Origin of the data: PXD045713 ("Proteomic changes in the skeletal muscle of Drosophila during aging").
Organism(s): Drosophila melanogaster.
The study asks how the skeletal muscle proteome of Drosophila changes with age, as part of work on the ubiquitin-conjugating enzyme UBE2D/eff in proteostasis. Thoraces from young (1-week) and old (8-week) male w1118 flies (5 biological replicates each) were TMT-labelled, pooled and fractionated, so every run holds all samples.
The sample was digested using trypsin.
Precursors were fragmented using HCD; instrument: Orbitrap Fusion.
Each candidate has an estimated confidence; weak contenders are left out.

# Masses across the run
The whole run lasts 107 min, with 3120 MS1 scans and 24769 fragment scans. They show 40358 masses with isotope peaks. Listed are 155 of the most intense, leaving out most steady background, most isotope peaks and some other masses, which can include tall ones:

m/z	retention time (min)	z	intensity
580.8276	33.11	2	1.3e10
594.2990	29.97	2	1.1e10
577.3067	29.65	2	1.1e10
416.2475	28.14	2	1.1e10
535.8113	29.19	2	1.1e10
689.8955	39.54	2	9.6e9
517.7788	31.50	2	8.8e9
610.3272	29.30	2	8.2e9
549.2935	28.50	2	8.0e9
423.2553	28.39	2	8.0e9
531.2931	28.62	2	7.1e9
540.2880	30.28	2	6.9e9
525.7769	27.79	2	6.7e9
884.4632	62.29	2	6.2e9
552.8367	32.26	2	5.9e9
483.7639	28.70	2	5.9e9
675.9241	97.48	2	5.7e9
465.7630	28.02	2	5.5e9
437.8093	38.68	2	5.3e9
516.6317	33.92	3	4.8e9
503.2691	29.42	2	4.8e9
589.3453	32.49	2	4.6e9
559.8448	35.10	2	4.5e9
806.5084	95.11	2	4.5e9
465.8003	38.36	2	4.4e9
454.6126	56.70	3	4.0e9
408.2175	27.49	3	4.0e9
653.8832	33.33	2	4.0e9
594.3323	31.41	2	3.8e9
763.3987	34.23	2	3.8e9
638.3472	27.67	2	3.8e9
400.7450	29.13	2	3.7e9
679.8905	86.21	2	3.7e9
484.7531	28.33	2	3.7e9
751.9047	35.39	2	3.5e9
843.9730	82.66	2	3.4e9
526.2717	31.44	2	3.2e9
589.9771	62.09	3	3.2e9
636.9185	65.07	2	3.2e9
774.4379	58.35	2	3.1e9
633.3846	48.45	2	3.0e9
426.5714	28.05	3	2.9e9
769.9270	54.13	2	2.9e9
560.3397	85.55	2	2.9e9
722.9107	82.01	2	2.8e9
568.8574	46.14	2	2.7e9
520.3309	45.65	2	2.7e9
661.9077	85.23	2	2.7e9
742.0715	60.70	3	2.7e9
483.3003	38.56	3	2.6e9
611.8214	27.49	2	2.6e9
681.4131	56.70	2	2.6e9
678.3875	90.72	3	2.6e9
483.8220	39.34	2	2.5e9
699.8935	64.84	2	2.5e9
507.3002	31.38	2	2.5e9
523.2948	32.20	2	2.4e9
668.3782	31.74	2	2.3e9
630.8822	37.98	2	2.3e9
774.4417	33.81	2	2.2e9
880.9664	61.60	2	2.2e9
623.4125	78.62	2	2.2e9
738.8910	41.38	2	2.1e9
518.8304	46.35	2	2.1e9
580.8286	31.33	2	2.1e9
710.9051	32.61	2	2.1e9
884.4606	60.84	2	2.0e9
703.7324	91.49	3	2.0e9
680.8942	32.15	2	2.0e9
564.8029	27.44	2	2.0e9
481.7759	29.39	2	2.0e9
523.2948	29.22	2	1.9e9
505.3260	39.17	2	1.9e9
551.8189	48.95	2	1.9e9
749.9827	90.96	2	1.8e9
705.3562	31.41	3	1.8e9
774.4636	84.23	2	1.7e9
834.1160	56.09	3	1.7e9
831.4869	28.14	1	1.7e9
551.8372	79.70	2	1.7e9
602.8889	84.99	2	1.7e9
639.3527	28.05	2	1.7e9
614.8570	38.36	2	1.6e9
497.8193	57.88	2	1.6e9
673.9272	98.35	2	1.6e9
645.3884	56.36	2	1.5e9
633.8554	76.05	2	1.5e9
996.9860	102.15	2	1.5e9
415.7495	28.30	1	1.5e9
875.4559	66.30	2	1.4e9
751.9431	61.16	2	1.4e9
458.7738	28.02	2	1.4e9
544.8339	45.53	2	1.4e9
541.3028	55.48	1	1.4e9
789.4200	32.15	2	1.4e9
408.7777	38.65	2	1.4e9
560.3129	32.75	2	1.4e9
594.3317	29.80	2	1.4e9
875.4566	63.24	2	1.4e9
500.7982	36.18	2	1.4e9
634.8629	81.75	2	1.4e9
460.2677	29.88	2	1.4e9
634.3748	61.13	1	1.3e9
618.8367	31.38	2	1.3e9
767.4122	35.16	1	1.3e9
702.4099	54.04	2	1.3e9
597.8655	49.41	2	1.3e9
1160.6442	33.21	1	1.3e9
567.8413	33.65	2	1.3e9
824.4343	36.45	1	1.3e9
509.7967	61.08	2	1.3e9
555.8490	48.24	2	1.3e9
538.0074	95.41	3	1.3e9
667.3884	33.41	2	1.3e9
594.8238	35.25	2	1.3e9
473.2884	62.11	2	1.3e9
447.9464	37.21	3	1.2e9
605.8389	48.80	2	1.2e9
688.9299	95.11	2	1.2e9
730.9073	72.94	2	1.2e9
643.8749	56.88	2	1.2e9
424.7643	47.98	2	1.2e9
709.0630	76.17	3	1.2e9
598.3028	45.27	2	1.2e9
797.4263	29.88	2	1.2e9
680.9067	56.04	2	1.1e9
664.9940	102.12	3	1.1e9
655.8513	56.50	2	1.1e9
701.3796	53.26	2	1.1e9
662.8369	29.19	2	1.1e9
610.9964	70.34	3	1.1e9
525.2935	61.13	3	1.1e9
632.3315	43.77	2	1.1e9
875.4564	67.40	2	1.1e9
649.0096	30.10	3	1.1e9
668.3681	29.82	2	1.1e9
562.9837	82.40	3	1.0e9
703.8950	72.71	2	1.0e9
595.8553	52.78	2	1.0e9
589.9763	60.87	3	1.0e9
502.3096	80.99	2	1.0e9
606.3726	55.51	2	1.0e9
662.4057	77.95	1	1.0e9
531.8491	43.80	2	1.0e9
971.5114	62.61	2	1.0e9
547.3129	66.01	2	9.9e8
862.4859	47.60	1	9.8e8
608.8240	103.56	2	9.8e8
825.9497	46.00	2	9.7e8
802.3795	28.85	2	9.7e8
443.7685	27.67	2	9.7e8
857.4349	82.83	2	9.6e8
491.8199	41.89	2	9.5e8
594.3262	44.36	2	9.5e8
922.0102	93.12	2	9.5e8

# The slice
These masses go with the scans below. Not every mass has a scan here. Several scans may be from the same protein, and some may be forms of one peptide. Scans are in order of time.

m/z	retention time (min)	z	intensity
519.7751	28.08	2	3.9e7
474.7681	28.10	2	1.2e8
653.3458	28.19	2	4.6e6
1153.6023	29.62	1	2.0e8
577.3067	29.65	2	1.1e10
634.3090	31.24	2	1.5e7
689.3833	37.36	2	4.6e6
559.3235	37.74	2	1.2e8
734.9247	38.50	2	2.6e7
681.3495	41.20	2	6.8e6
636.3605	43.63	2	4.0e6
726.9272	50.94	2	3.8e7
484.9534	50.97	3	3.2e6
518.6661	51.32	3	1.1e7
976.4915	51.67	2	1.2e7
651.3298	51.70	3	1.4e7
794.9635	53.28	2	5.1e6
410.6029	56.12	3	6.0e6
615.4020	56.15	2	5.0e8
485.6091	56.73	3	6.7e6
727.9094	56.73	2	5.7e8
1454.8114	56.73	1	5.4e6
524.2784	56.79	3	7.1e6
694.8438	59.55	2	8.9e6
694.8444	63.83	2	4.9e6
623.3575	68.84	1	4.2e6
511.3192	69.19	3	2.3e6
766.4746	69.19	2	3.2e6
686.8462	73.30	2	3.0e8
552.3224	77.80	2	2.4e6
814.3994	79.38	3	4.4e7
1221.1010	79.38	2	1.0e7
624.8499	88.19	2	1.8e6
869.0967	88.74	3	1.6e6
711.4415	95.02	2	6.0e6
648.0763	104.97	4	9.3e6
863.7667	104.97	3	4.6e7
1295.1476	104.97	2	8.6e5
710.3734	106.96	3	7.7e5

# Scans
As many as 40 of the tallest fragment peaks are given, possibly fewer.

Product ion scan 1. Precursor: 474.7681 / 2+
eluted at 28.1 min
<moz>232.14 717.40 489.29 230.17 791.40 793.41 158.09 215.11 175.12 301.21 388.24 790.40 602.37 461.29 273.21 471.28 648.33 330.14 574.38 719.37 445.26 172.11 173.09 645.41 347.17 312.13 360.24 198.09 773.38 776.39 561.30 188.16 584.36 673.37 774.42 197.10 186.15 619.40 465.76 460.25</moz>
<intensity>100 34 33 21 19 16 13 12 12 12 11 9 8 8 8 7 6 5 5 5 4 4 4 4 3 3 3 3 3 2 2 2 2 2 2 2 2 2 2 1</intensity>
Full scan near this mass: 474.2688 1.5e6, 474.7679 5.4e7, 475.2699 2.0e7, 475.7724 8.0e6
Annotated peaks:
175.12 y1+ +R
232.14 y2+ +G
347.17 y3+ +D
460.25 y4+ +I
561.30 y5+ +T
648.33 y6+ +S
301.21 b1+ +(tmt)-A
388.24 b2+ +S
489.29 b3+ +T
602.37 b4+ +I
717.40 b5+ +D
774.42 b6+ +G
158.09 y1-NH3+
215.11 y2-NH3+
330.14 y3-NH3+
471.28 b3-H2O+
584.36 b4-H2O+
273.21 a1+
360.24 a2+
461.29 a3+
574.38 a4+
465.76 prec-H2O++
230.17 intact tag
ID: (tmt)-ASTIDGR 99%
From: Chloride intracellular channel Clic (Clic, Q9VY78)

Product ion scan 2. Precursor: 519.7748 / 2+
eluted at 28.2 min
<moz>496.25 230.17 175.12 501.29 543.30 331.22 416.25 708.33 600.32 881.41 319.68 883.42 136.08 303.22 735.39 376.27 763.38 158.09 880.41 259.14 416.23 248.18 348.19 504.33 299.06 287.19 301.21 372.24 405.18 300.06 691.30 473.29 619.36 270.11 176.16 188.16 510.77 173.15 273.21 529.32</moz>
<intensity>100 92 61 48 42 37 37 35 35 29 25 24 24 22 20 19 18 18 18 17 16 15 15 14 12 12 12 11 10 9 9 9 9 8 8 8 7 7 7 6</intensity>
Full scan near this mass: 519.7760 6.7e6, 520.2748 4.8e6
Annotated peaks:
175.12 y1+ +R
496.25 y4+ +GYT
708.33 y6+ +PD
331.22 b1+ +(tmt)-T
543.30 b3+ +PD
600.32 b4+ +G
763.38 b5+ +Y
158.09 y1-NH3+
259.14 y2-NH3+
691.30 y6-NH3+
303.22 a1+
735.39 a5+
510.77 prec-H2O++
270.11 int. PDG
136.08 imm Y
230.17 intact tag
ID: (tmt)-TPDGYTR 98%
From: Scribble, isoform N (scrib, A0A0B4K6I1)

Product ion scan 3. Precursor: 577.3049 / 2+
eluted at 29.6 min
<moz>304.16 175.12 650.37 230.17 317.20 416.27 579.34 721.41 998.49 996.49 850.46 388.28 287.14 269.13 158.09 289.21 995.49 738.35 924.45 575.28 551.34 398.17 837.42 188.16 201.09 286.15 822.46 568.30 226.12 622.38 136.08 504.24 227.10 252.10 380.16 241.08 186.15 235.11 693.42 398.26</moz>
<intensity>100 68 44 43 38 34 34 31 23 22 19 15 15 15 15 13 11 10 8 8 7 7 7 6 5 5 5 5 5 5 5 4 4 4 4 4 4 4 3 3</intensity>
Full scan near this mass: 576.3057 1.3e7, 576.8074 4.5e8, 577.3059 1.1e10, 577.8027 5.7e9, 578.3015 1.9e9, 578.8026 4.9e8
Annotated peaks:
175.12 y1+ +R
304.16 y2+ +E
504.24 y4+ +AE
575.28 y5+ +A
738.35 y6+ +Y
837.42 y7+ +V
317.20 b1+ +(tmt)-S
416.27 b2+ +V
579.34 b3+ +Y
650.37 b4+ +A
721.41 b5+ +A
850.46 b6+ +E
158.09 y1-NH3+
286.15 y2-H2O+
287.14 y2-NH3+
398.26 b2-H2O+
289.21 a1+
388.28 a2+
551.34 a3+
622.38 a4+
693.42 a5+
822.46 a6+
568.30 prec-H2O++
201.09 int. AE
235.11 int. YA
136.08 imm Y
230.17 intact tag
ID: (tmt)-SVYAAEER 99%
From: Muscle LIM protein Mlp84B (Mlp84B, Q24400) (or a close relative)

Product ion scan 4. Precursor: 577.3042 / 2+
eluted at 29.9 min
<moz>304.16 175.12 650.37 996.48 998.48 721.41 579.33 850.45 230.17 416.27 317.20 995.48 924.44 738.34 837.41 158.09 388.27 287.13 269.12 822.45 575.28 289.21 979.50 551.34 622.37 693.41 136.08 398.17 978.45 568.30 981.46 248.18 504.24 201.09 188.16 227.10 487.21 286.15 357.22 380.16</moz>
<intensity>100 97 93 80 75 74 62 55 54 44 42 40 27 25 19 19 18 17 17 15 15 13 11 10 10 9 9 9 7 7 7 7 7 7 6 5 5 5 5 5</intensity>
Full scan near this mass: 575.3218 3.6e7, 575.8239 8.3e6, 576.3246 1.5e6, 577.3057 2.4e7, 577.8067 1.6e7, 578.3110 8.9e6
Same precursor as scan 3 and at about the same time. Recurring here: scan 3's b5+, b6+, y1+, y2+, y4+, y5+, y6+ and y7+.
Annotated peaks:
175.12 y1+ +R
304.16 y2+ +E
504.24 y4+ +AE
575.28 y5+ +A
738.34 y6+ +Y
837.41 y7+ +V
317.20 b1+ +(tmt)-S
416.27 b2+ +V
579.33 b3+ +Y
650.37 b4+ +A
721.41 b5+ +A
850.45 b6+ +E
979.50 b7+ +E
158.09 y1-NH3+
286.15 y2-H2O+
287.13 y2-NH3+
487.21 y4-NH3+
289.21 a1+
388.27 a2+
551.34 a3+
622.37 a4+
693.41 a5+
822.45 a6+
568.30 prec-H2O++
201.09 int. AE
136.08 imm Y
230.17 intact tag
ID: (tmt)-SVYAAEER 99%
From: Muscle LIM protein Mlp84B (Mlp84B, Q24400) (or a close relative)

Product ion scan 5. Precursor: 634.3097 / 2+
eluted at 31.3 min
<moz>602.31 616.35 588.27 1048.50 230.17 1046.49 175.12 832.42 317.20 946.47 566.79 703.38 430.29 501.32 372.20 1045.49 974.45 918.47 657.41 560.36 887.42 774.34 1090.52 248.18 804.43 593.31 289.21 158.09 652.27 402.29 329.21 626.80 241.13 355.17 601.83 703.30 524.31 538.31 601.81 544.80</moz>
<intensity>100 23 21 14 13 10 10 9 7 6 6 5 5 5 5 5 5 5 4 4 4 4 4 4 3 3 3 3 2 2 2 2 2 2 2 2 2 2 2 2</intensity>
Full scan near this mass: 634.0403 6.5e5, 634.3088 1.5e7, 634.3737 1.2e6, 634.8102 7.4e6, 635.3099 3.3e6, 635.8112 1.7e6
Annotated peaks:
175.12 y1+ +R
652.27 y5+
317.20 b1+ +(tmt)-S
430.29 b2+ +L
501.32 b3+ +A
616.35 b4+ +D
703.38 b5+ +S
832.42 b6+ +E
946.47 b7+ +N
158.09 y1-NH3+
372.20 y3-CH4SO+
588.27 y5-CH4SO+
703.30 y6-CH4SO+
774.34 y7-CH4SO+
887.42 y8-CH4SO+
289.21 a1+
402.29 a2+
804.43 a6+
918.47 a7+
602.31 prec-CH4SO++
230.17 intact tag
ID: (tmt)-SLADSENM(ox)R 99%
From: GrpE protein homolog, mitochondrial (Roe1, P48604)

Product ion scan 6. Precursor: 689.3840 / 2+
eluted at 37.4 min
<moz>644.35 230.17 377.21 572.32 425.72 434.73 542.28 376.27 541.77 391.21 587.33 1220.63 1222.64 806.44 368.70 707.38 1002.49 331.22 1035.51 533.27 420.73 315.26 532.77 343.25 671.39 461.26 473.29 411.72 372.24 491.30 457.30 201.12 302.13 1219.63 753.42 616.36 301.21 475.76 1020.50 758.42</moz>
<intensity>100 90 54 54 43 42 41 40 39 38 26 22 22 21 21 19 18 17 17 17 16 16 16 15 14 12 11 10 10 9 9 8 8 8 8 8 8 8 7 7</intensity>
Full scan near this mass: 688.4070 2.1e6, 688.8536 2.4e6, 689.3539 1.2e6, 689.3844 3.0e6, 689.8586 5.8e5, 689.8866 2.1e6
Annotated peaks:
376.27 y1+ +K(tmt)
491.30 y2+ +D
707.38 y4+ +SE
806.44 y5+ +V
1035.51 y7+ +ND
343.25 b1+ +(tmt)-I
457.30 b2+ +N
572.32 b3+ +D
671.39 b4+ +V
758.42 b5+ +S
1002.49 b7+ +ED
473.29 y2-H2O+
315.26 a1+
302.13 int. DVS
230.17 intact tag
ID: (tmt)-INDVSEDK(tmt) 99%
From: Calbindin-32 (Cbp53E, P41044)

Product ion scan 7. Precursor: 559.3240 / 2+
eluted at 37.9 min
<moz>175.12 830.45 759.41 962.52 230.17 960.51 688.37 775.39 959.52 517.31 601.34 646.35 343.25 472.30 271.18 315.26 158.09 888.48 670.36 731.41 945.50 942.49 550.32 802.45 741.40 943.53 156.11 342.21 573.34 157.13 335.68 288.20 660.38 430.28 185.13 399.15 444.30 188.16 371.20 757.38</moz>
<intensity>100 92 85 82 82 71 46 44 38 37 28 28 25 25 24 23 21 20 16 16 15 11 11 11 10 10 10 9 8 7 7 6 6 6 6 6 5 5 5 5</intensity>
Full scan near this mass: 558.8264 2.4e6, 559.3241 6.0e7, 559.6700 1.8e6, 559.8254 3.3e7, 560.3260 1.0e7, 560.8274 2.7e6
Annotated peaks:
175.12 y1+ +R
288.20 y2+ +L
430.28 y4+ +AA
517.31 y5+ +S
646.35 y6+ +E
775.39 y7+ +E
343.25 b1+ +(tmt)-I
472.30 b2+ +E
601.34 b3+ +E
688.37 b4+ +S
759.41 b5+ +A
830.45 b6+ +A
943.53 b7+ +L
158.09 y1-NH3+
271.18 y2-NH3+
342.21 y3-NH3+
757.38 y7-H2O+
670.36 b4-H2O+
741.40 b5-H2O+
315.26 a1+
444.30 a2+
573.34 a3+
660.38 a4+
731.41 a5+
802.45 a6+
550.32 prec-H2O++
157.13 int. AL-CO
185.13 int. AL
230.17 intact tag
ID: (tmt)-IEESAALR 99%
From: Serine/threonine-protein phosphatase 2B catalytic subunit 3 (CanA-14F, Q9VXF1)

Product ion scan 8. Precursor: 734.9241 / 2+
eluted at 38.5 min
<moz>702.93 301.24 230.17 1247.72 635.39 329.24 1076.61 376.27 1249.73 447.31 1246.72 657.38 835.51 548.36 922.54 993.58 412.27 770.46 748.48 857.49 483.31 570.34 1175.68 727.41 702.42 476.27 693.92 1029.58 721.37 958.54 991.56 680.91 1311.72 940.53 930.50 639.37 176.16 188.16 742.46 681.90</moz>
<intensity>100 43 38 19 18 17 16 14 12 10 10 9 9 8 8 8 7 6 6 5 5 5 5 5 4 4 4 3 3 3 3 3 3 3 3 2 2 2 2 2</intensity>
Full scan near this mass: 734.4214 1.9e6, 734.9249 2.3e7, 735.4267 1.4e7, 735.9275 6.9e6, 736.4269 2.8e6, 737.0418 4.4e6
Annotated peaks:
376.27 y1+ +K(tmt)
447.31 y2+ +A
548.36 y3+ +T
635.39 y4+ +S
748.48 y5+ +I
835.51 y6+ +S
922.54 y7+ +S
993.58 y8+ +A
329.24 b1+ +(tmt)-V
476.27 b2+ +M(ox)
721.37 b5+ +ASS
1076.61 y9-CH4SO+
412.27 b2-CH4SO+
483.31 b3-CH4SO+
570.34 b4-CH4SO+
657.38 b5-CH4SO+
770.46 b6-CH4SO+
857.49 b7-CH4SO+
958.54 b8-CH4SO+
1029.58 b9-CH4SO+
301.24 a1+
702.93 prec-CH4SO++
230.17 intact tag
ID: (tmt)-VM(ox)ASSISTAK(tmt) 99%
From: 3'(2'),5'-bisphosphate nucleotidase 1 (Dmel\CG7789, Q9VAG9)

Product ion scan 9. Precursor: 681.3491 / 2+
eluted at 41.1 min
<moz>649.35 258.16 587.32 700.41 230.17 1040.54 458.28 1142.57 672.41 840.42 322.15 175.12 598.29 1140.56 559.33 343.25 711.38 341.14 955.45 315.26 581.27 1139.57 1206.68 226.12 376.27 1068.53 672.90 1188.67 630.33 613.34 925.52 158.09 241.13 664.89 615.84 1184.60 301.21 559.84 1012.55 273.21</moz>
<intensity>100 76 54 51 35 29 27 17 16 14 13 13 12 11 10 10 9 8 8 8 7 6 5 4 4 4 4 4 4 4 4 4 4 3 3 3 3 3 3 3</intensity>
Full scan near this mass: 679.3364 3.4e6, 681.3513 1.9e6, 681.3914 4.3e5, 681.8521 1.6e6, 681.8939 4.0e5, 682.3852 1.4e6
Annotated peaks:
175.12 y1+ +R
322.15 y2+ +M(ox)
343.25 b1+ +(tmt)-L
458.28 b2+ +D
587.32 b3+ +E
700.41 b4+ +I
925.52 b6+ +PQ
1040.54 b7+ +D
158.09 y1-NH3+
258.16 y2-CH4SO+
598.29 y5-CH4SO+
711.38 y6-CH4SO+
840.42 y7-CH4SO+
955.45 y8-CH4SO+
315.26 a1+
559.33 a3+
672.41 a4+
1012.55 a7+
649.35 prec-CH4SO++
341.14 int. PQD
230.17 intact tag
ID: (tmt)-LDEIPQDM(ox)R 99%
From: Elongation factor G, mitochondrial (mEFG1, Q9VM33)

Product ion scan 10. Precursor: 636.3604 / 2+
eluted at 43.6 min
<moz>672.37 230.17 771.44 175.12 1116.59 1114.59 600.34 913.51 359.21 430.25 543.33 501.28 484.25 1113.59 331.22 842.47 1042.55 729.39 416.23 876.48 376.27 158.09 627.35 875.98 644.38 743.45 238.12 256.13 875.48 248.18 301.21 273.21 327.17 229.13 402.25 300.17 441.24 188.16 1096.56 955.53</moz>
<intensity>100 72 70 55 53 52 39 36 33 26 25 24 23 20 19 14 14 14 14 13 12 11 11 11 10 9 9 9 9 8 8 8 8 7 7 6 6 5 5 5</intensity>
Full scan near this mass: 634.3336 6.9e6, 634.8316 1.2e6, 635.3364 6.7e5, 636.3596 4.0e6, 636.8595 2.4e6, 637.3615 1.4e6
Annotated peaks:
175.12 y1+ +R
501.28 y5+
600.34 y6+ +V
729.39 y7+ +E
842.47 y8+ +L
913.51 y9+ +A
359.21 b1+ +(tmt)-E
430.25 b2+ +A
543.33 b3+ +L
672.37 b4+ +E
771.44 b5+ +V
955.53 b7+ +PS
158.09 y1-NH3+
229.13 y2-NH3+
300.17 y3-NH3+
484.25 y5-NH3+
331.22 a1+
402.25 a2+
644.38 a4+
743.45 a5+
627.35 prec-H2O++
238.12 int. PSA-H2O
256.13 int. PSA
327.17 int. PSAA
230.17 intact tag
ID: (tmt)-EALEVPSAAR 99%
From: SD09427p (U4-U6-60K, Q9VVI0)

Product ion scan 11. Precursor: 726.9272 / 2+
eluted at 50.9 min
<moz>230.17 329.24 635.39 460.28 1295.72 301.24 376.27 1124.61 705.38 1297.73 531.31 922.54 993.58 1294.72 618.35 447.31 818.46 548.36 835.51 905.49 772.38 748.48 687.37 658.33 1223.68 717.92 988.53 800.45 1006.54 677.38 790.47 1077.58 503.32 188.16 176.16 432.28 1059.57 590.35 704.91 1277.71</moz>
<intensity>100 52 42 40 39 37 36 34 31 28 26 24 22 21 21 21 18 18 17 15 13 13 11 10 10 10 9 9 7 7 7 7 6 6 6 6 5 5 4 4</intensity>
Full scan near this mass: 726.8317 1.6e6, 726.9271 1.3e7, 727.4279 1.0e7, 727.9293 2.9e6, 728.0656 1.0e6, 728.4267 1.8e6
Compared with scan 8, this peptide measures about 15.99 Da lighter. Shared peaks include that scan's y1+, y2+, y3+, y4+, y5+, y6+, y7+ and y8+. Moved by the same mass: that scan's b2+ to 460.28, b5+ to 705.38.
Annotated peaks:
376.27 y1+ +K(tmt)
447.31 y2+ +A
548.36 y3+ +T
635.39 y4+ +S
748.48 y5+ +I
835.51 y6+ +S
922.54 y7+ +S
993.58 y8+ +A
1124.61 y9+ +M
329.24 b1+ +(tmt)-V
460.28 b2+ +M
531.31 b3+ +A
618.35 b4+ +S
705.38 b5+ +S
818.46 b6+ +I
905.49 b7+ +S
1006.54 b8+ +T
1077.58 b9+ +A
687.37 b5-H2O+
800.45 b6-H2O+
988.53 b8-H2O+
1059.57 b9-H2O+
301.24 a1+
432.28 a2+
503.32 a3+
590.35 a4+
677.38 a5+
790.47 a6+
717.92 prec-H2O++
230.17 intact tag
ID: (tmt)-VMASSISTAK(tmt) 99%
From: 3'(2'),5'-bisphosphate nucleotidase 1 (Dmel\CG7789, Q9VAG9)

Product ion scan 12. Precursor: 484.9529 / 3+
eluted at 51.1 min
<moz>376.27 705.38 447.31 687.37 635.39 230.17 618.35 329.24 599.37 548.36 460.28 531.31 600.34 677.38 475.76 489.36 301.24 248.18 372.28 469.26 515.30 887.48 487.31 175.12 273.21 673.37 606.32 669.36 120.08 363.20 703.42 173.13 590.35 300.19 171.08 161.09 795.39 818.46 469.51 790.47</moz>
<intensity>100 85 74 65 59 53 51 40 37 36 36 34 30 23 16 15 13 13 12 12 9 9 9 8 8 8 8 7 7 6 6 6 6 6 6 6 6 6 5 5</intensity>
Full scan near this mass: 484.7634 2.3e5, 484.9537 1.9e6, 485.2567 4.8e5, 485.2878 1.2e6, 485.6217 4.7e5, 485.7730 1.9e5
The same neutral mass as scan 11, in a different charge state and at about the same time. Recurring here: that scan's b3+, b4+, b5+, b6+, y1+, y2+, y3+ and y4+.
Annotated peaks:
376.27 y1+ +K(tmt)
447.31 y2+ +A
548.36 y3+ +T
635.39 y4+ +S
329.24 b1+ +(tmt)-V
460.28 b2+ +M
531.31 b3+ +A
618.35 b4+ +S
705.38 b5+ +S
818.46 b6+ +I
600.34 b4-H2O+
687.37 b5-H2O+
887.48 b7-H2O+
301.24 a1+
590.35 a4+
677.38 a5+
790.47 a6+
230.17 intact tag
ID: (tmt)-VMASSISTAK(tmt) 99%
From: 3'(2'),5'-bisphosphate nucleotidase 1 (Dmel\CG7789, Q9VAG9)

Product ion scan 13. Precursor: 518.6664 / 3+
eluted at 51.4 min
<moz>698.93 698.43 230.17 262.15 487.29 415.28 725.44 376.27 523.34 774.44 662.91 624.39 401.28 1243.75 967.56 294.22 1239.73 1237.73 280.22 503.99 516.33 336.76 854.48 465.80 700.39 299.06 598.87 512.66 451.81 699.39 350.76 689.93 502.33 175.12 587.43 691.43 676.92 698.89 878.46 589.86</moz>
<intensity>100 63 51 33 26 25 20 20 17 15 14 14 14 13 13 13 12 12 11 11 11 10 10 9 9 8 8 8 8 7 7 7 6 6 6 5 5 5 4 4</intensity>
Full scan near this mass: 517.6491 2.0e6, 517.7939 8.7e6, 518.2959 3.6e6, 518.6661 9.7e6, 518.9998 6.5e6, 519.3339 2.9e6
Annotated peaks:
376.27 y1+ +K(tmt)
523.34 y2+ +F
624.39 y3+ +T
725.44 y4+ +T
854.48 y5+ +E
967.56 y6+ +L
587.43 b1+ +(tmt)-K(tmt)
294.22 b1++
350.76 b2++ +L
415.28 b3++ +E
465.80 b4++ +T
516.33 b5++ +T
589.86 b6++ +F
512.66 prec-H2O+++
230.17 intact tag
ID: (tmt)-K(tmt)LETTFK(tmt) 99%
From: Neurochondrin homolog (Neurochondrin, Q9VI25)

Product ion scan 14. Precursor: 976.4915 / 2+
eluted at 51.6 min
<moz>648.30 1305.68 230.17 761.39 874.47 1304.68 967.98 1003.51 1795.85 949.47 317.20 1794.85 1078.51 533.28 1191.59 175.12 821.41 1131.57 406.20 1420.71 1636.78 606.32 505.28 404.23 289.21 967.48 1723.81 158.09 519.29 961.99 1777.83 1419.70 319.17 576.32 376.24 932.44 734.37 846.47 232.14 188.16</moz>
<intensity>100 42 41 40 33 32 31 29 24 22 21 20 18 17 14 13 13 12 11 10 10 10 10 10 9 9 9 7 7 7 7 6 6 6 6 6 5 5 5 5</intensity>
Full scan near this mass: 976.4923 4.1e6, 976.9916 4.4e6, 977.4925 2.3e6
Annotated peaks:
175.12 y1+ +R
232.14 y2+ +G
319.17 y3+ +S
406.20 y4+ +S
519.29 y5+ +L
606.32 y6+ +S
734.37 y7+ +Q
821.41 y8+ +S
949.47 y9+ +Q
1078.51 y10+ +E
1191.59 y11+ +L
1304.68 y12+ +L
1419.70 y13+ +D
317.20 b1+ +(tmt)-S
404.23 b2+ +S
533.28 b3+ +E
648.30 b4+ +D
761.39 b5+ +L
874.47 b6+ +L
1003.51 b7+ +E
1131.57 b8+ +Q
158.09 y1-NH3+
932.44 y9-NH3+
289.21 a1+
376.24 a2+
505.28 a3+
846.47 a6+
967.48 prec-H2O++
967.98 prec-NH3++
230.17 intact tag
1305.68 y12+ isotope
1420.71 y13+ isotope
ID: (tmt)-SSEDLLEQSQSLSSGR 99%
From: Scribble, isoform N (scrib, A0A0B4K6I1)

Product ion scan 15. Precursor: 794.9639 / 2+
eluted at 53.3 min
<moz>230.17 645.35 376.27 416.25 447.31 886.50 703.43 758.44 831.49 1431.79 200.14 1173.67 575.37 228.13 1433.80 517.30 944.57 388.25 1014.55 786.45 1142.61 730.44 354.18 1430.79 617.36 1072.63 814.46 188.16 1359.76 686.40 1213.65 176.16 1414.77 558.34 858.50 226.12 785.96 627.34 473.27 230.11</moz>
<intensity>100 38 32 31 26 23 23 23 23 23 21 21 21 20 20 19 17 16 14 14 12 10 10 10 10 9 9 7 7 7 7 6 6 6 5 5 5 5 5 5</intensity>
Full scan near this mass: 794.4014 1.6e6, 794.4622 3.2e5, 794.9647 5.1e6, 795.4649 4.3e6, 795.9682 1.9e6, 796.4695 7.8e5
Annotated peaks:
376.27 y1+ +K(tmt)
447.31 y2+ +A
575.37 y3+ +Q
703.43 y4+ +Q
831.49 y5+ +Q
944.57 y6+ +L
1072.63 y7+ +Q
1173.67 y8+ +T
416.25 b1+ +(tmt)-W
517.30 b2+ +T
645.35 b3+ +Q
758.44 b4+ +L
886.50 b5+ +Q
1014.55 b6+ +Q
1142.61 b7+ +Q
1213.65 b8+ +A
558.34 y3-NH3+
686.40 y4-NH3+
814.46 y5-NH3+
627.34 b3-H2O+
388.25 a1+
617.36 a3+
730.44 a4+
858.50 a5+
785.96 prec-H2O++
786.45 prec-NH3++
230.11 int. TQ
230.17 intact tag
ID: (tmt)-WTQLQQQAK(tmt) 99%
From: Dystrophin, isoforms A/C/F/G/H (Dys, Q9VDW6)

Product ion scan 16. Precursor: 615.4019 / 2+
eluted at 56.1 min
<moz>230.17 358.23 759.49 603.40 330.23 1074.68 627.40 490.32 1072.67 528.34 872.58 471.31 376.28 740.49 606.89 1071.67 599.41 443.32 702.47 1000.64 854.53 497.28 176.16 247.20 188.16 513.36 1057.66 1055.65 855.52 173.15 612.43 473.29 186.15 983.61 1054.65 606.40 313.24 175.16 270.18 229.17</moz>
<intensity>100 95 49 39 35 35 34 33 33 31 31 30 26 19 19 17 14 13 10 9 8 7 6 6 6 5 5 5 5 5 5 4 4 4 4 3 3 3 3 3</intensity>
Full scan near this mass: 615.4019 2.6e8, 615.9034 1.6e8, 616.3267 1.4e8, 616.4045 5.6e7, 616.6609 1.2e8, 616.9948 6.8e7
Annotated peaks:
376.28 y1+ +K(tmt)
490.32 y2+ +N
603.40 y3+ +L
702.47 y4+ +V
759.49 y5+ +G
872.58 y6+ +I
358.23 b1+ +(tmt)-Q
471.31 b2+ +I
528.34 b3+ +G
627.40 b4+ +V
740.49 b5+ +L
854.53 b6+ +N
473.29 y2-NH3+
330.23 a1+
443.32 a2+
599.41 a4+
606.40 prec-H2O++
606.89 prec-NH3++
270.18 int. IGV
230.17 intact tag
ID: (tmt)-QIGVLNK(tmt) 99%
From: Trans-1,2-dihydrobenzene-1,2-diol dehydrogenase (Dmel\CG3609, Q9VQB4)

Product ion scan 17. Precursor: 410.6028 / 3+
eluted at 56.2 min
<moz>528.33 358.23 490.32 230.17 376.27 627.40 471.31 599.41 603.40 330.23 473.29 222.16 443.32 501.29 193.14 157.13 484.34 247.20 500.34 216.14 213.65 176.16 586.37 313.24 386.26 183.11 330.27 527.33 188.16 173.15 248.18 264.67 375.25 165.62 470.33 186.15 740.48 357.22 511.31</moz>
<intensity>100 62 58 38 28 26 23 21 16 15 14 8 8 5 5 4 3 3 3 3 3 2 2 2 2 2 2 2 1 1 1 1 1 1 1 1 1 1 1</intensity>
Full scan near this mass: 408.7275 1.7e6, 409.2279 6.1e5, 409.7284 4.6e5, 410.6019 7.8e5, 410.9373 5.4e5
The same neutral mass as scan 16, in a different charge state and at about the same time. Recurring here: that scan's b1+, b2+, b3+, b4+, b5+, y1+, y2+ and y3+.
Annotated peaks:
376.27 y1+ +K(tmt)
490.32 y2+ +N
603.40 y3+ +L
358.23 b1+ +(tmt)-Q
471.31 b2+ +I
528.33 b3+ +G
627.40 b4+ +V
740.48 b5+ +L
473.29 y2-NH3+
586.37 y3-NH3+
511.31 b3-NH3+
330.23 a1+
443.32 a2+
500.34 a3+
599.41 a4+
230.17 intact tag
ID: (tmt)-QIGVLNK(tmt) 99%
From: Trans-1,2-dihydrobenzene-1,2-diol dehydrogenase (Dmel\CG3609, Q9VQB4)

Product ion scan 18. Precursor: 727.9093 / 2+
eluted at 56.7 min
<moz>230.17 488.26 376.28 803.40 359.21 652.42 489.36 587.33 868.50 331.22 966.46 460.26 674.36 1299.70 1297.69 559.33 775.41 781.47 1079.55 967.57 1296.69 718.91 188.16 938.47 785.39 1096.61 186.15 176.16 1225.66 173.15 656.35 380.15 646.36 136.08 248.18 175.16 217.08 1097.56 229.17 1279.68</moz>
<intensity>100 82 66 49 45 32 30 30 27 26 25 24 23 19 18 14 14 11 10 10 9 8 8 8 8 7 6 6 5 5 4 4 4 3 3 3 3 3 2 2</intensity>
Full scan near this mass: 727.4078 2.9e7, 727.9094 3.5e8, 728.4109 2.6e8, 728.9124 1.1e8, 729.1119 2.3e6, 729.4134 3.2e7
Annotated peaks:
376.28 y1+ +K(tmt)
489.36 y2+ +L
652.42 y3+ +Y
781.47 y4+ +E
868.50 y5+ +S
967.57 y6+ +V
1096.61 y7+ +E
359.21 b1+ +(tmt)-E
488.26 b2+ +E
587.33 b3+ +V
674.36 b4+ +S
803.40 b5+ +E
966.46 b6+ +Y
1079.55 b7+ +L
656.35 b4-H2O+
785.39 b5-H2O+
331.22 a1+
460.26 a2+
559.33 a3+
646.36 a4+
775.41 a5+
938.47 a6+
718.91 prec-H2O++
217.08 int. SE
380.15 int. SEY
136.08 imm Y
230.17 intact tag
ID: (tmt)-EEVSEYLK(tmt) 99%
From: peptidylprolyl isomerase (Fkbp14, Q9XZ54)

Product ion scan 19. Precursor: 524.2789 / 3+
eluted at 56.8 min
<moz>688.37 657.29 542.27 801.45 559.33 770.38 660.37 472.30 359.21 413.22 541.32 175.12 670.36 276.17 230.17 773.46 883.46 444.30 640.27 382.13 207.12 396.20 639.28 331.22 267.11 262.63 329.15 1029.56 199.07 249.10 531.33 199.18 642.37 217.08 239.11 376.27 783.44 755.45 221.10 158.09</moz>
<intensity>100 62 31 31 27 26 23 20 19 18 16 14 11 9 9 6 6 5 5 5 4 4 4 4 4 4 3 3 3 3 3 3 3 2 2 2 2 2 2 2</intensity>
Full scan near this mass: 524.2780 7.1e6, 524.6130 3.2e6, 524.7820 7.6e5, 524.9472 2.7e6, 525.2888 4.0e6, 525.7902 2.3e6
Annotated peaks:
175.12 y1+ +R
276.17 y2+ +T
413.22 y3+ +H
207.12 y3++
542.27 y4+ +E
657.29 y5+ +D
329.15 y5++
770.38 y6+ +I
883.46 y7+ +L
359.21 b1+ +(tmt)-E
472.30 b2+ +I
559.33 b3+ +S
688.37 b4+ +E
801.45 b5+ +L
1029.56 b7+ +ID
158.09 y1-NH3+
396.20 y3-NH3+
262.63 y4-H2O++
639.28 y5-H2O+
640.27 y5-NH3+
541.32 b3-H2O+
670.36 b4-H2O+
783.44 b5-H2O+
331.22 a1+
444.30 a2+
531.33 a3+
660.37 a4+
773.46 a5+
199.07 int. SE-H2O
217.08 int. SE
221.10 int. HT-H2O
239.11 int. HT
249.10 int. EH-H2O
267.11 int. EH
382.13 int. DEH
230.17 intact tag
ID: (tmt)-EISELIDEHTR 99%
From: Dystrophin, isoforms A/C/F/G/H (Dys, Q9VDW6)

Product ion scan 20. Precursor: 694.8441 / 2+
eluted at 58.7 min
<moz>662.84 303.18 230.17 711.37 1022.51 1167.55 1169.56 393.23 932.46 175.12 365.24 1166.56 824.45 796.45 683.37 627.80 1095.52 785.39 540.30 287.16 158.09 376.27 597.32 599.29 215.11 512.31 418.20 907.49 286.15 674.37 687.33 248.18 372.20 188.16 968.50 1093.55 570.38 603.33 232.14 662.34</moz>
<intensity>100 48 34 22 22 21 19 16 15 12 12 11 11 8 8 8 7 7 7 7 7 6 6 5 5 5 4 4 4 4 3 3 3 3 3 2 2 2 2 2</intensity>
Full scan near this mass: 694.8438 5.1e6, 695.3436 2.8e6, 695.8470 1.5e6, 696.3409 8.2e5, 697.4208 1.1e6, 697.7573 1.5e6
Annotated peaks:
175.12 y1+ +R
232.14 y2+ +G
303.18 y3+ +A
418.20 y4+ +D
393.23 b1+ +(tmt)-Y
540.30 b2+ +F
597.32 b3+ +G
711.37 b4+ +N
824.45 b5+ +L
158.09 y1-NH3+
215.11 y2-NH3+
286.15 y3-NH3+
785.39 y8-CH4SO+
932.46 y9-CH4SO+
907.49 b6-CH4SO+
1022.51 b7-CH4SO+
1093.55 b8-CH4SO+
365.24 a1+
512.31 a2+
683.37 a4+
796.45 a5+
662.84 prec-CH4SO++
230.17 intact tag
ID: (tmt)-YFGNLM(ox)DAGR 99%
From: Phosphoglucomutase 1 (Pgm1, Q9VUY9)

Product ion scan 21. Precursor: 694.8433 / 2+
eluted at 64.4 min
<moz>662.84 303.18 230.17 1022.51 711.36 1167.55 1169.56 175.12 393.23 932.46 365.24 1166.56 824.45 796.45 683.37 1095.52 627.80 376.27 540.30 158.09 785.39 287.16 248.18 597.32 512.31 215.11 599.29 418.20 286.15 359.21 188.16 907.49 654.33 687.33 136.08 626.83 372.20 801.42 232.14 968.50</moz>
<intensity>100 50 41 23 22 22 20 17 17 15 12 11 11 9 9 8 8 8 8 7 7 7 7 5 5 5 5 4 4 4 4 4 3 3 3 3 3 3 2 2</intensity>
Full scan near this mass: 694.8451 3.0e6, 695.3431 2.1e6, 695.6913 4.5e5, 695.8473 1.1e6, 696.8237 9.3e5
Same precursor as scan 20, but 6 min later. Shared peaks include that scan's b2+, b3+, b4+, b5+, y1+, y2+, y3+ and y4+.
Annotated peaks:
175.12 y1+ +R
232.14 y2+ +G
303.18 y3+ +A
418.20 y4+ +D
393.23 b1+ +(tmt)-Y
540.30 b2+ +F
597.32 b3+ +G
711.36 b4+ +N
824.45 b5+ +L
158.09 y1-NH3+
215.11 y2-NH3+
286.15 y3-NH3+
785.39 y8-CH4SO+
932.46 y9-CH4SO+
907.49 b6-CH4SO+
1022.51 b7-CH4SO+
365.24 a1+
512.31 a2+
683.37 a4+
796.45 a5+
662.84 prec-CH4SO++
136.08 imm Y
230.17 intact tag
ID: (tmt)-YFGNLM(ox)DAGR 99%
From: Phosphoglucomutase 1 (Pgm1, Q9VUY9)

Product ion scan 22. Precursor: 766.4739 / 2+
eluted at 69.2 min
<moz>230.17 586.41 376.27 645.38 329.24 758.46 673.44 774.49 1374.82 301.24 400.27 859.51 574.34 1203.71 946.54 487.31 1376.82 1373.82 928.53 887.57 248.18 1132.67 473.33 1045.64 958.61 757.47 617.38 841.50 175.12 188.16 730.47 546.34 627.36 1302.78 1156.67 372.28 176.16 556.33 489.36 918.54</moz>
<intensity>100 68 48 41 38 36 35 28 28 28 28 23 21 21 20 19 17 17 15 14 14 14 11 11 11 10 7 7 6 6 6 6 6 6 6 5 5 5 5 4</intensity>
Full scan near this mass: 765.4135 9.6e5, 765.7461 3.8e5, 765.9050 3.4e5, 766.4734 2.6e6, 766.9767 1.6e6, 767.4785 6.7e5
Annotated peaks:
376.27 y1+ +K(tmt)
489.36 y2+ +L
586.41 y3+ +P
673.44 y4+ +S
774.49 y5+ +T
887.57 y6+ +L
958.61 y7+ +A
1045.64 y8+ +S
1132.67 y9+ +S
1203.71 y10+ +A
329.24 b1+ +(tmt)-V
400.27 b2+ +A
487.31 b3+ +S
574.34 b4+ +S
645.38 b5+ +A
758.46 b6+ +L
859.51 b7+ +T
946.54 b8+ +S
1156.67 b10+ +PL
556.33 b4-H2O+
627.36 b5-H2O+
841.50 b7-H2O+
928.53 b8-H2O+
301.24 a1+
372.28 a2+
546.34 a4+
617.38 a5+
730.47 a6+
918.54 a8+
757.47 prec-H2O++
230.17 intact tag
ID: (tmt)-VASSALTSPLK(tmt) 99%
From: Phosphatidylinositol 4-kinase type 2 (Pi4KIIalpha, Q8STF7)

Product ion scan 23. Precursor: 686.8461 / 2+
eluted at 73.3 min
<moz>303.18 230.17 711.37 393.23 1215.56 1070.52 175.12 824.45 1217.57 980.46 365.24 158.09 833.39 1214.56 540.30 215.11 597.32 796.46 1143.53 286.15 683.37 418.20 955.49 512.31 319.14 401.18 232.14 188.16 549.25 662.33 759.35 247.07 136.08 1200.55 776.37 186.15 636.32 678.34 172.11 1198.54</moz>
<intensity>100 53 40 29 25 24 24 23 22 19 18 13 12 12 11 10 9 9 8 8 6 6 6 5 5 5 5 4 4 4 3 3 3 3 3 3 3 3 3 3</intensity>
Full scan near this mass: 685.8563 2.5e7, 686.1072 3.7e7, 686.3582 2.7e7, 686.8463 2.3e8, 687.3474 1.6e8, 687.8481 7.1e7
Relative to scan 21, this peptide measures about 15.99 Da lighter. Shared peaks include scan 21's b2+, b3+, b4+, b5+, y1+, y2+, y3+ and y4+.
Annotated peaks:
175.12 y1+ +R
232.14 y2+ +G
303.18 y3+ +A
418.20 y4+ +D
549.25 y5+ +M
662.33 y6+ +L
776.37 y7+ +N
833.39 y8+ +G
980.46 y9+ +F
393.23 b1+ +(tmt)-Y
540.30 b2+ +F
597.32 b3+ +G
711.37 b4+ +N
824.45 b5+ +L
955.49 b6+ +M
1070.52 b7+ +D
158.09 y1-NH3+
215.11 y2-NH3+
286.15 y3-NH3+
401.18 y4-NH3+
759.35 y7-NH3+
365.24 a1+
512.31 a2+
683.37 a4+
796.46 a5+
678.34 prec-NH3++
247.07 int. MD
319.14 int. FGN
136.08 imm Y
230.17 intact tag
ID: (tmt)-YFGNLMDAGR 99%
From: Phosphoglucomutase 1 (Pgm1, Q9VUY9)

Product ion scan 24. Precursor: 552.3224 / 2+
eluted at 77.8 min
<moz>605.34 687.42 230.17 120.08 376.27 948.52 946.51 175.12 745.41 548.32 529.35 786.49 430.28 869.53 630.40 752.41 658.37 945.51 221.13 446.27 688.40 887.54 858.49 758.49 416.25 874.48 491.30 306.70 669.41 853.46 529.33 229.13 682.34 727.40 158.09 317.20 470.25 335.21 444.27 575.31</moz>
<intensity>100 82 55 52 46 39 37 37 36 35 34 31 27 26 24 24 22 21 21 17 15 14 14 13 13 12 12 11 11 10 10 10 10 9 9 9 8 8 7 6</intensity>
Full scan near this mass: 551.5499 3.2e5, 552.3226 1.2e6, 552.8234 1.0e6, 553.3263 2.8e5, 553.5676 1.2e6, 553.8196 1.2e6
Annotated peaks:
175.12 y1+ +R
446.27 y4+ +SLA
575.31 y5+ +E
688.40 y6+ +L
416.25 b1+ +(tmt)-W
529.33 b2+ +L
658.37 b3+ +E
745.41 b4+ +S
858.49 b5+ +L
158.09 y1-NH3+
229.13 y2-NH3+
727.40 b4-H2O+
230.17 intact tag
ID: (tmt)-WLESLAR 99%
From: Kismet, isoform C (kis, B7Z002)

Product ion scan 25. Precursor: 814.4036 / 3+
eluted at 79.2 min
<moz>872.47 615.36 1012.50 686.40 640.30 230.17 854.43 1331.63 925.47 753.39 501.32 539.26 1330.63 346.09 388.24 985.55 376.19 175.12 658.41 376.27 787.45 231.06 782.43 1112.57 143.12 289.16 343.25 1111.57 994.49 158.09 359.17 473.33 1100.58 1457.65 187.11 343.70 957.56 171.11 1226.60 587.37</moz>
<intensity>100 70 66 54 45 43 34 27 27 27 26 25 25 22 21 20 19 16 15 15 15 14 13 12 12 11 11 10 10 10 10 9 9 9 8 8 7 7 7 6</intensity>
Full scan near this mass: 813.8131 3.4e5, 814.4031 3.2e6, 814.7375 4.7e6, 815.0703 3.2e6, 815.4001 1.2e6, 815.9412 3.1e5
Annotated peaks:
175.12 y1+ +R
289.16 y3+ +GG
376.19 y4+ +S
539.26 y5+ +Y
640.30 y6+ +T
753.39 y7+ +L
854.43 y8+ +T
925.47 y9+ +A
1012.50 y10+ +S
1111.57 y11+ +V
1226.60 y12+ +D
388.24 b2+ +(tmt)-GT
501.32 b3+ +L
615.36 b4+ +N
686.40 b5+ +A
872.47 b7+ +EG
985.55 b8+ +I
1100.58 b9+ +D
1330.63 b11+ +DD
158.09 y1-NH3+
359.17 y4-NH3+
994.49 y10-H2O+
473.33 a3+
587.37 a4+
658.41 a5+
957.56 a8+
143.12 int. GI-CO
171.11 int. GI
187.11 int. VS
231.06 int. DD
346.09 int. DDD
230.17 intact tag
1112.57 y11+ isotope
1331.63 b11+ isotope
ID: (tmt)-GTLNAEGIDDDVSATLTYSGGR 99%
From: Trans-1,2-dihydrobenzene-1,2-diol dehydrogenase (Dmel\CG3609, Q9VQB4)

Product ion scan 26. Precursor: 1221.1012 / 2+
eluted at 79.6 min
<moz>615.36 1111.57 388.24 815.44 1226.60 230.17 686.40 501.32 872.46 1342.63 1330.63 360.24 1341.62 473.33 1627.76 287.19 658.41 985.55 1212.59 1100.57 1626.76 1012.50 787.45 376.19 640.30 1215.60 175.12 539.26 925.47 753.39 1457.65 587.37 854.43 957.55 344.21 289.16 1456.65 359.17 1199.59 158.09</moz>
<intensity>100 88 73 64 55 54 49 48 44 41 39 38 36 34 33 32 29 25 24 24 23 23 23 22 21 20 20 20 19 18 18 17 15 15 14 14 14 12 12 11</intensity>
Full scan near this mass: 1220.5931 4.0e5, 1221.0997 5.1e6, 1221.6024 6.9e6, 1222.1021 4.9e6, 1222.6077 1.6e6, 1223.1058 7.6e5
Same neutral mass as scan 25, in a different charge state and at about the same time. The peaks in common include that scan's y5+, y6+, y7+, y8+, y9+, y10+, y11+ and y12+.
Annotated peaks:
175.12 y1+ +R
289.16 y3+ +GG
376.19 y4+ +S
539.26 y5+ +Y
640.30 y6+ +T
753.39 y7+ +L
854.43 y8+ +T
925.47 y9+ +A
1012.50 y10+ +S
1111.57 y11+ +V
1226.60 y12+ +D
1341.62 y13+ +D
1456.65 y14+ +D
1626.76 y16+ +GI
287.19 b1+ +(tmt)-G
388.24 b2+ +T
501.32 b3+ +L
615.36 b4+ +N
686.40 b5+ +A
815.44 b6+ +E
872.46 b7+ +G
985.55 b8+ +I
1100.57 b9+ +D
1215.60 b10+ +D
1330.63 b11+ +D
158.09 y1-NH3+
359.17 y4-NH3+
360.24 a2+
473.33 a3+
587.37 a4+
658.41 a5+
787.45 a6+
957.55 a8+
1212.59 prec-NH3++
230.17 intact tag
1342.63 y13+ isotope
1457.65 y14+ isotope
1627.76 y16+ isotope
ID: (tmt)-GTLNAEGIDDDVSATLTYSGGR 99%
From: Trans-1,2-dihydrobenzene-1,2-diol dehydrogenase (Dmel\CG3609, Q9VQB4)

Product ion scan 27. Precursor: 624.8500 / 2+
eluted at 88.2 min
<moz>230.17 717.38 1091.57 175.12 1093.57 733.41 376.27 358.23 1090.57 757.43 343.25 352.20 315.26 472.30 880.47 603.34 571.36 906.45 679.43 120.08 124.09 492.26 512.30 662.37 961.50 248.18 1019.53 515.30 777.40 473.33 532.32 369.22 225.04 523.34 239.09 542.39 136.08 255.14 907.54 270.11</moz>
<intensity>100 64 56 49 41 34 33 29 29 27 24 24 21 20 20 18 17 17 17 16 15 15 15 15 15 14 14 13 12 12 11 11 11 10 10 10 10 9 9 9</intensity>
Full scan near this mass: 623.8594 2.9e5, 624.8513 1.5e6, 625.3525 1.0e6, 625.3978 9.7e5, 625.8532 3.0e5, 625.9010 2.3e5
Annotated peaks:
175.12 y1+ +R
532.32 y4+ +PFL
777.40 y6+ +MN
906.45 y7+ +E
343.25 b1+ +(tmt)-I
472.30 b2+ +E
603.34 b3+ +M
717.38 b4+ +N
961.50 b6+ +PF
515.30 y4-NH3+
315.26 a1+
120.08 imm F
230.17 intact tag
ID: (tmt)-IEMNPFLR 99%
From: Uncharacterized protein, isoform B (Dmel\CG10600, B7YZX6)

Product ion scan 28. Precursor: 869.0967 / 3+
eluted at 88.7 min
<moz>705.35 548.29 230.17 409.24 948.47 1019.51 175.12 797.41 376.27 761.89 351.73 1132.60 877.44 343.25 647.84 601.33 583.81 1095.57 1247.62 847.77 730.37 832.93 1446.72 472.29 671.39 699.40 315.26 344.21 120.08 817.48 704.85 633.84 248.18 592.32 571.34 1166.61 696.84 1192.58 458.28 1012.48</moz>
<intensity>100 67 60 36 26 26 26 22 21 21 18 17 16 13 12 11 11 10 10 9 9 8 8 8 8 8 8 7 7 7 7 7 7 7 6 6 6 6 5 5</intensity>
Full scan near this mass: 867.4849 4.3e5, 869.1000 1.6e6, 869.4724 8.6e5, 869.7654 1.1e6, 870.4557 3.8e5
Annotated peaks:
175.12 y1+ +R
1012.48 y8+
351.73 b2++ +(tmt)-K(tmt)D
817.48 b3+ +D
409.24 b3++
1095.57 b5+ +YD
548.29 b5++
1166.61 b6+ +A
583.81 b6++
647.84 b7++ +Q
705.35 b8++ +D
761.89 b9++ +L
797.41 b10++ +A
832.93 b11++ +A
472.29 y4-CH4SO+
601.33 y5-CH4SO+
730.37 y6-CH4SO+
877.44 y7-CH4SO+
948.47 y8-CH4SO+
1019.51 y9-CH4SO+
1132.60 y10-CH4SO+
1247.62 y11-CH4SO+
1446.72 y13-CH4SO+
696.84 b8-NH3++
847.77 prec-CH4SO+++
120.08 imm F
230.17 intact tag
ID: (tmt)-K(tmt)DDYDAQDLAAFEETIM(ox)R 99%
From: Calbindin-32 (Cbp53E, P41044)

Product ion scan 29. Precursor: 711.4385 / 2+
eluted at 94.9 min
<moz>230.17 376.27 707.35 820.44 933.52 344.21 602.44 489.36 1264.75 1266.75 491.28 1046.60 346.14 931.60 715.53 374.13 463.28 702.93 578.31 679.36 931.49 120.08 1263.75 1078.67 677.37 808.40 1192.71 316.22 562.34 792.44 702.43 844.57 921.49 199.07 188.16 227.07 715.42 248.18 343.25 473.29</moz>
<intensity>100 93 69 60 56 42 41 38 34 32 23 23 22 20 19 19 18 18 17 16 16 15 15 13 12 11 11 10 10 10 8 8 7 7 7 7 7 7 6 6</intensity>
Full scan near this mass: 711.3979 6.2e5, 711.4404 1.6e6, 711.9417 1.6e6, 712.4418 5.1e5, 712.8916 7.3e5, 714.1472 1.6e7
Annotated peaks:
376.27 y1+ +K(tmt)
489.36 y2+ +I
602.44 y3+ +L
715.53 y4+ +I
844.57 y5+ +E
931.60 y6+ +S
1078.67 y7+ +F
344.21 b1+ +(tmt)-N
491.28 b2+ +F
578.31 b3+ +S
707.35 b4+ +E
820.44 b5+ +I
933.52 b6+ +L
1046.60 b7+ +I
316.22 a1+
463.28 a2+
679.36 a4+
792.44 a5+
702.43 prec-H2O++
702.93 prec-NH3++
120.08 imm F
230.17 intact tag
ID: (tmt)-NFSEILIK(tmt) 99%
From: Dystrophin, isoforms A/C/F/G/H (Dys, Q9VDW6)

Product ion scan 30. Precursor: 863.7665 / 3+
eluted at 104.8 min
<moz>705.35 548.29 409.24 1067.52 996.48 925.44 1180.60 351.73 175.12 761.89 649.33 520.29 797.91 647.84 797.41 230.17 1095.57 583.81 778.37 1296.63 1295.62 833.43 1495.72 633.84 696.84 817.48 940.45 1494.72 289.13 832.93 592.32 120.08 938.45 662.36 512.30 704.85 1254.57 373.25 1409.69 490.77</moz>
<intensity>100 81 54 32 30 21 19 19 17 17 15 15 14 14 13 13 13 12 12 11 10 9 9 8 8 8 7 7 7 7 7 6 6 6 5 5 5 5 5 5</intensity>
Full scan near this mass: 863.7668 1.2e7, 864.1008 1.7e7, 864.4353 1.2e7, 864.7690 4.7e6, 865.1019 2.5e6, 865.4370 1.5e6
Relative to scan 28, this peptide measures about 15.99 Da lighter. Recurring here: that scan's b5++, b6++, b7++, b8++, b9++, b10++, b11++ and y1+. Moved by the same mass: that scan's y8+ to 996.48.
Annotated peaks:
175.12 y1+ +R
520.29 y4+ +TIM
649.33 y5+ +E
778.37 y6+ +E
925.44 y7+ +F
996.48 y8+ +A
1067.52 y9+ +A
1180.60 y10+ +L
1295.62 y11+ +D
1494.72 y13+ +AQ
351.73 b2++ +(tmt)-K(tmt)D
817.48 b3+ +D
409.24 b3++
490.77 b4++ +Y
1095.57 b5+ +D
548.29 b5++
583.81 b6++ +A
647.84 b7++ +Q
1409.69 b8+ +D
705.35 b8++
761.89 b9++ +L
797.41 b10++ +A
832.93 b11++ +A
289.13 y2-NH3+
696.84 b8-NH3++
120.08 imm F
230.17 intact tag
797.91 b10++ isotope
833.43 b11++ isotope
1296.63 y11+ isotope
1495.72 y13+ isotope
ID: (tmt)-K(tmt)DDYDAQDLAAFEETIMR 99%
From: Calbindin-32 (Cbp53E, P41044)

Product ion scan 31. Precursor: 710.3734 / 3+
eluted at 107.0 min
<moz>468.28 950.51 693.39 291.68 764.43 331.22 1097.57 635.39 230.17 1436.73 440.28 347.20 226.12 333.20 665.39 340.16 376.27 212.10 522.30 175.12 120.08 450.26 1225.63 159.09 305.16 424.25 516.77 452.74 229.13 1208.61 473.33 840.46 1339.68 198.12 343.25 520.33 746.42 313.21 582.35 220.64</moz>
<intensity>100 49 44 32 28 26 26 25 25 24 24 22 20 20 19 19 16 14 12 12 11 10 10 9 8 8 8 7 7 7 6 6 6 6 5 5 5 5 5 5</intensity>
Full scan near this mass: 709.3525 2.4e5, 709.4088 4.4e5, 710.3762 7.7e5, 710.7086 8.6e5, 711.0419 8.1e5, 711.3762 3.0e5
Annotated peaks:
175.12 y1+ +R
522.30 y4+ +SIF
635.39 y5+ +L
764.43 y6+ +E
950.51 y7+ +W
1097.57 y8+ +F
1225.63 y9+ +Q
1339.68 y10+ +N
1436.73 y11+ +P
331.22 b1+ +(tmt)-T
468.28 b2+ +H
693.39 b4+ +PQ
347.20 b4++
452.74 b6++ +PN
516.77 b7++ +Q
305.16 y2-NH3+
746.42 y6-H2O+
1208.61 y9-NH3+
450.26 b2-H2O+
440.28 a2+
665.39 a4+
198.12 int. PQ-CO
212.10 int. PN
226.12 int. PQ
340.16 int. QPN
120.08 imm F
159.09 imm W
230.17 intact tag
ID: (tmt)-THPQPNQFWELSIFR 99%
From: N-acetylgalactosaminyltransferase 4 (Pgant4, Q8IA42)

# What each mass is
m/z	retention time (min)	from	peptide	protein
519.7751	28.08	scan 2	(tmt)-TPDGYTR	scrib
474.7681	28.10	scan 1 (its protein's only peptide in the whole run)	(tmt)-ASTIDGR	Clic (rests on one peptide)
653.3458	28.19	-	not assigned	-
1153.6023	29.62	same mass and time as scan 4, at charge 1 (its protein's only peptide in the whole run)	(tmt)-SVYAAEER	Mlp84B (or a close relative) (rests on one peptide)
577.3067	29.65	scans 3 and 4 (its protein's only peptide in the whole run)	(tmt)-SVYAAEER	Mlp84B (or a close relative) (rests on one peptide)
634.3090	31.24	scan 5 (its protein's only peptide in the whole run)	(tmt)-SLADSENM(ox)R	Roe1 (rests on one peptide)
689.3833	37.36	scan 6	(tmt)-INDVSEDK(tmt)	Cbp53E
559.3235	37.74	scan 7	(tmt)-IEESAALR	CanA-14F
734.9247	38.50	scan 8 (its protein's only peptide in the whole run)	(tmt)-VM(ox)ASSISTAK(tmt)	3'(2'),5'-bisphosphate nucleotidase 1 (Q9VAG9) (rests on one peptide)
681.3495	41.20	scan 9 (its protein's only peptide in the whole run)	(tmt)-LDEIPQDM(ox)R	mEFG1 (rests on one peptide)
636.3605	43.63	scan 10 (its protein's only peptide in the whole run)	(tmt)-EALEVPSAAR	U4-U6-60K (rests on one peptide)
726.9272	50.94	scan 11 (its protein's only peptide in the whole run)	(tmt)-VMASSISTAK(tmt)	3'(2'),5'-bisphosphate nucleotidase 1 (Q9VAG9) (rests on one peptide)
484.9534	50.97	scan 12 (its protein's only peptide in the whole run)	(tmt)-VMASSISTAK(tmt)	3'(2'),5'-bisphosphate nucleotidase 1 (Q9VAG9) (rests on one peptide)
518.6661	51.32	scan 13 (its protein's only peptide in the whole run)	(tmt)-K(tmt)LETTFK(tmt)	Neurochondrin (rests on one peptide)
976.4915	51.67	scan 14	(tmt)-SSEDLLEQSQSLSSGR	scrib
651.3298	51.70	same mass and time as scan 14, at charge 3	(tmt)-SSEDLLEQSQSLSSGR	scrib
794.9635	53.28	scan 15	(tmt)-WTQLQQQAK(tmt)	Dys
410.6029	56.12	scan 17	(tmt)-QIGVLNK(tmt)	Trans-1,2-dihydrobenzene-1,2-diol dehydrogenase (Q9VQB4)
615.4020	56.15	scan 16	(tmt)-QIGVLNK(tmt)	Trans-1,2-dihydrobenzene-1,2-diol dehydrogenase (Q9VQB4)
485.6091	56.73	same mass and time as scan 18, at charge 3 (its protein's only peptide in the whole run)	(tmt)-EEVSEYLK(tmt)	Fkbp14 (rests on one peptide)
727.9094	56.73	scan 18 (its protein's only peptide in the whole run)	(tmt)-EEVSEYLK(tmt)	Fkbp14 (rests on one peptide)
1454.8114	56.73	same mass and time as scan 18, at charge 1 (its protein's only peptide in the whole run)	(tmt)-EEVSEYLK(tmt)	Fkbp14 (rests on one peptide)
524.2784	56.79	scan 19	(tmt)-EISELIDEHTR	Dys
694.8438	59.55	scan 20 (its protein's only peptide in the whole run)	(tmt)-YFGNLM(ox)DAGR	Pgm1 (rests on one peptide)
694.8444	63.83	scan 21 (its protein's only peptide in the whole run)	(tmt)-YFGNLM(ox)DAGR	Pgm1 (rests on one peptide)
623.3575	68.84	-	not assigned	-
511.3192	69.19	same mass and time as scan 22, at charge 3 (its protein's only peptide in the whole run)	(tmt)-VASSALTSPLK(tmt)	Pi4KIIalpha (rests on one peptide)
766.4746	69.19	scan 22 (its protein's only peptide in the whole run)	(tmt)-VASSALTSPLK(tmt)	Pi4KIIalpha (rests on one peptide)
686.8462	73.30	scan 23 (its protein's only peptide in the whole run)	(tmt)-YFGNLMDAGR	Pgm1 (rests on one peptide)
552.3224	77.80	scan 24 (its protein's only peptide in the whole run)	(tmt)-WLESLAR	kis (rests on one peptide)
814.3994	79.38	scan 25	(tmt)-GTLNAEGIDDDVSATLTYSGGR	Trans-1,2-dihydrobenzene-1,2-diol dehydrogenase (Q9VQB4)
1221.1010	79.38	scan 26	(tmt)-GTLNAEGIDDDVSATLTYSGGR	Trans-1,2-dihydrobenzene-1,2-diol dehydrogenase (Q9VQB4)
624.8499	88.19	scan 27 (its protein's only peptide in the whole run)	(tmt)-IEMNPFLR	Uncharacterized protein, isoform B (B7YZX6) (rests on one peptide)
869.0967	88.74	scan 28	(tmt)-K(tmt)DDYDAQDLAAFEETIM(ox)R	Cbp53E
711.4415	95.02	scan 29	(tmt)-NFSEILIK(tmt)	Dys
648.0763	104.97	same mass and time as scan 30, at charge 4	(tmt)-K(tmt)DDYDAQDLAAFEETIMR	Cbp53E
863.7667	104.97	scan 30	(tmt)-K(tmt)DDYDAQDLAAFEETIMR	Cbp53E
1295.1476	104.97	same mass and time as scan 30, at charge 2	(tmt)-K(tmt)DDYDAQDLAAFEETIMR	Cbp53E
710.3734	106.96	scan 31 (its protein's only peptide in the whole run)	(tmt)-THPQPNQFWELSIFR	Pgant4 (rests on one peptide)

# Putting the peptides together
- Scans 2 and 14: 2 peptides of Scribble, isoform N (scrib, A0A0B4K6I1). These scans cover residues 1880-1886 and 1997-2012 of its 2554 residues.
- Scans 6, 28 and 30: 2 peptides of Calbindin-32 (Cbp53E, P41044). These scans cover residues 170-177 and 262-279 of its 310 residues.
- Scans 15, 19 and 29: 3 peptides of Dystrophin, isoforms A/C/F/G/H (Dys, Q9VDW6). These scans cover residues 1009-1016, 1259-1267 and 1334-1344 of its 3598 residues.
- Scans 16, 17, 25 and 26: 2 peptides of Trans-1,2-dihydrobenzene-1,2-diol dehydrogenase (Dmel\CG3609, Q9VQB4). These scans cover residues 202-223 and 325-331 of its 335 residues.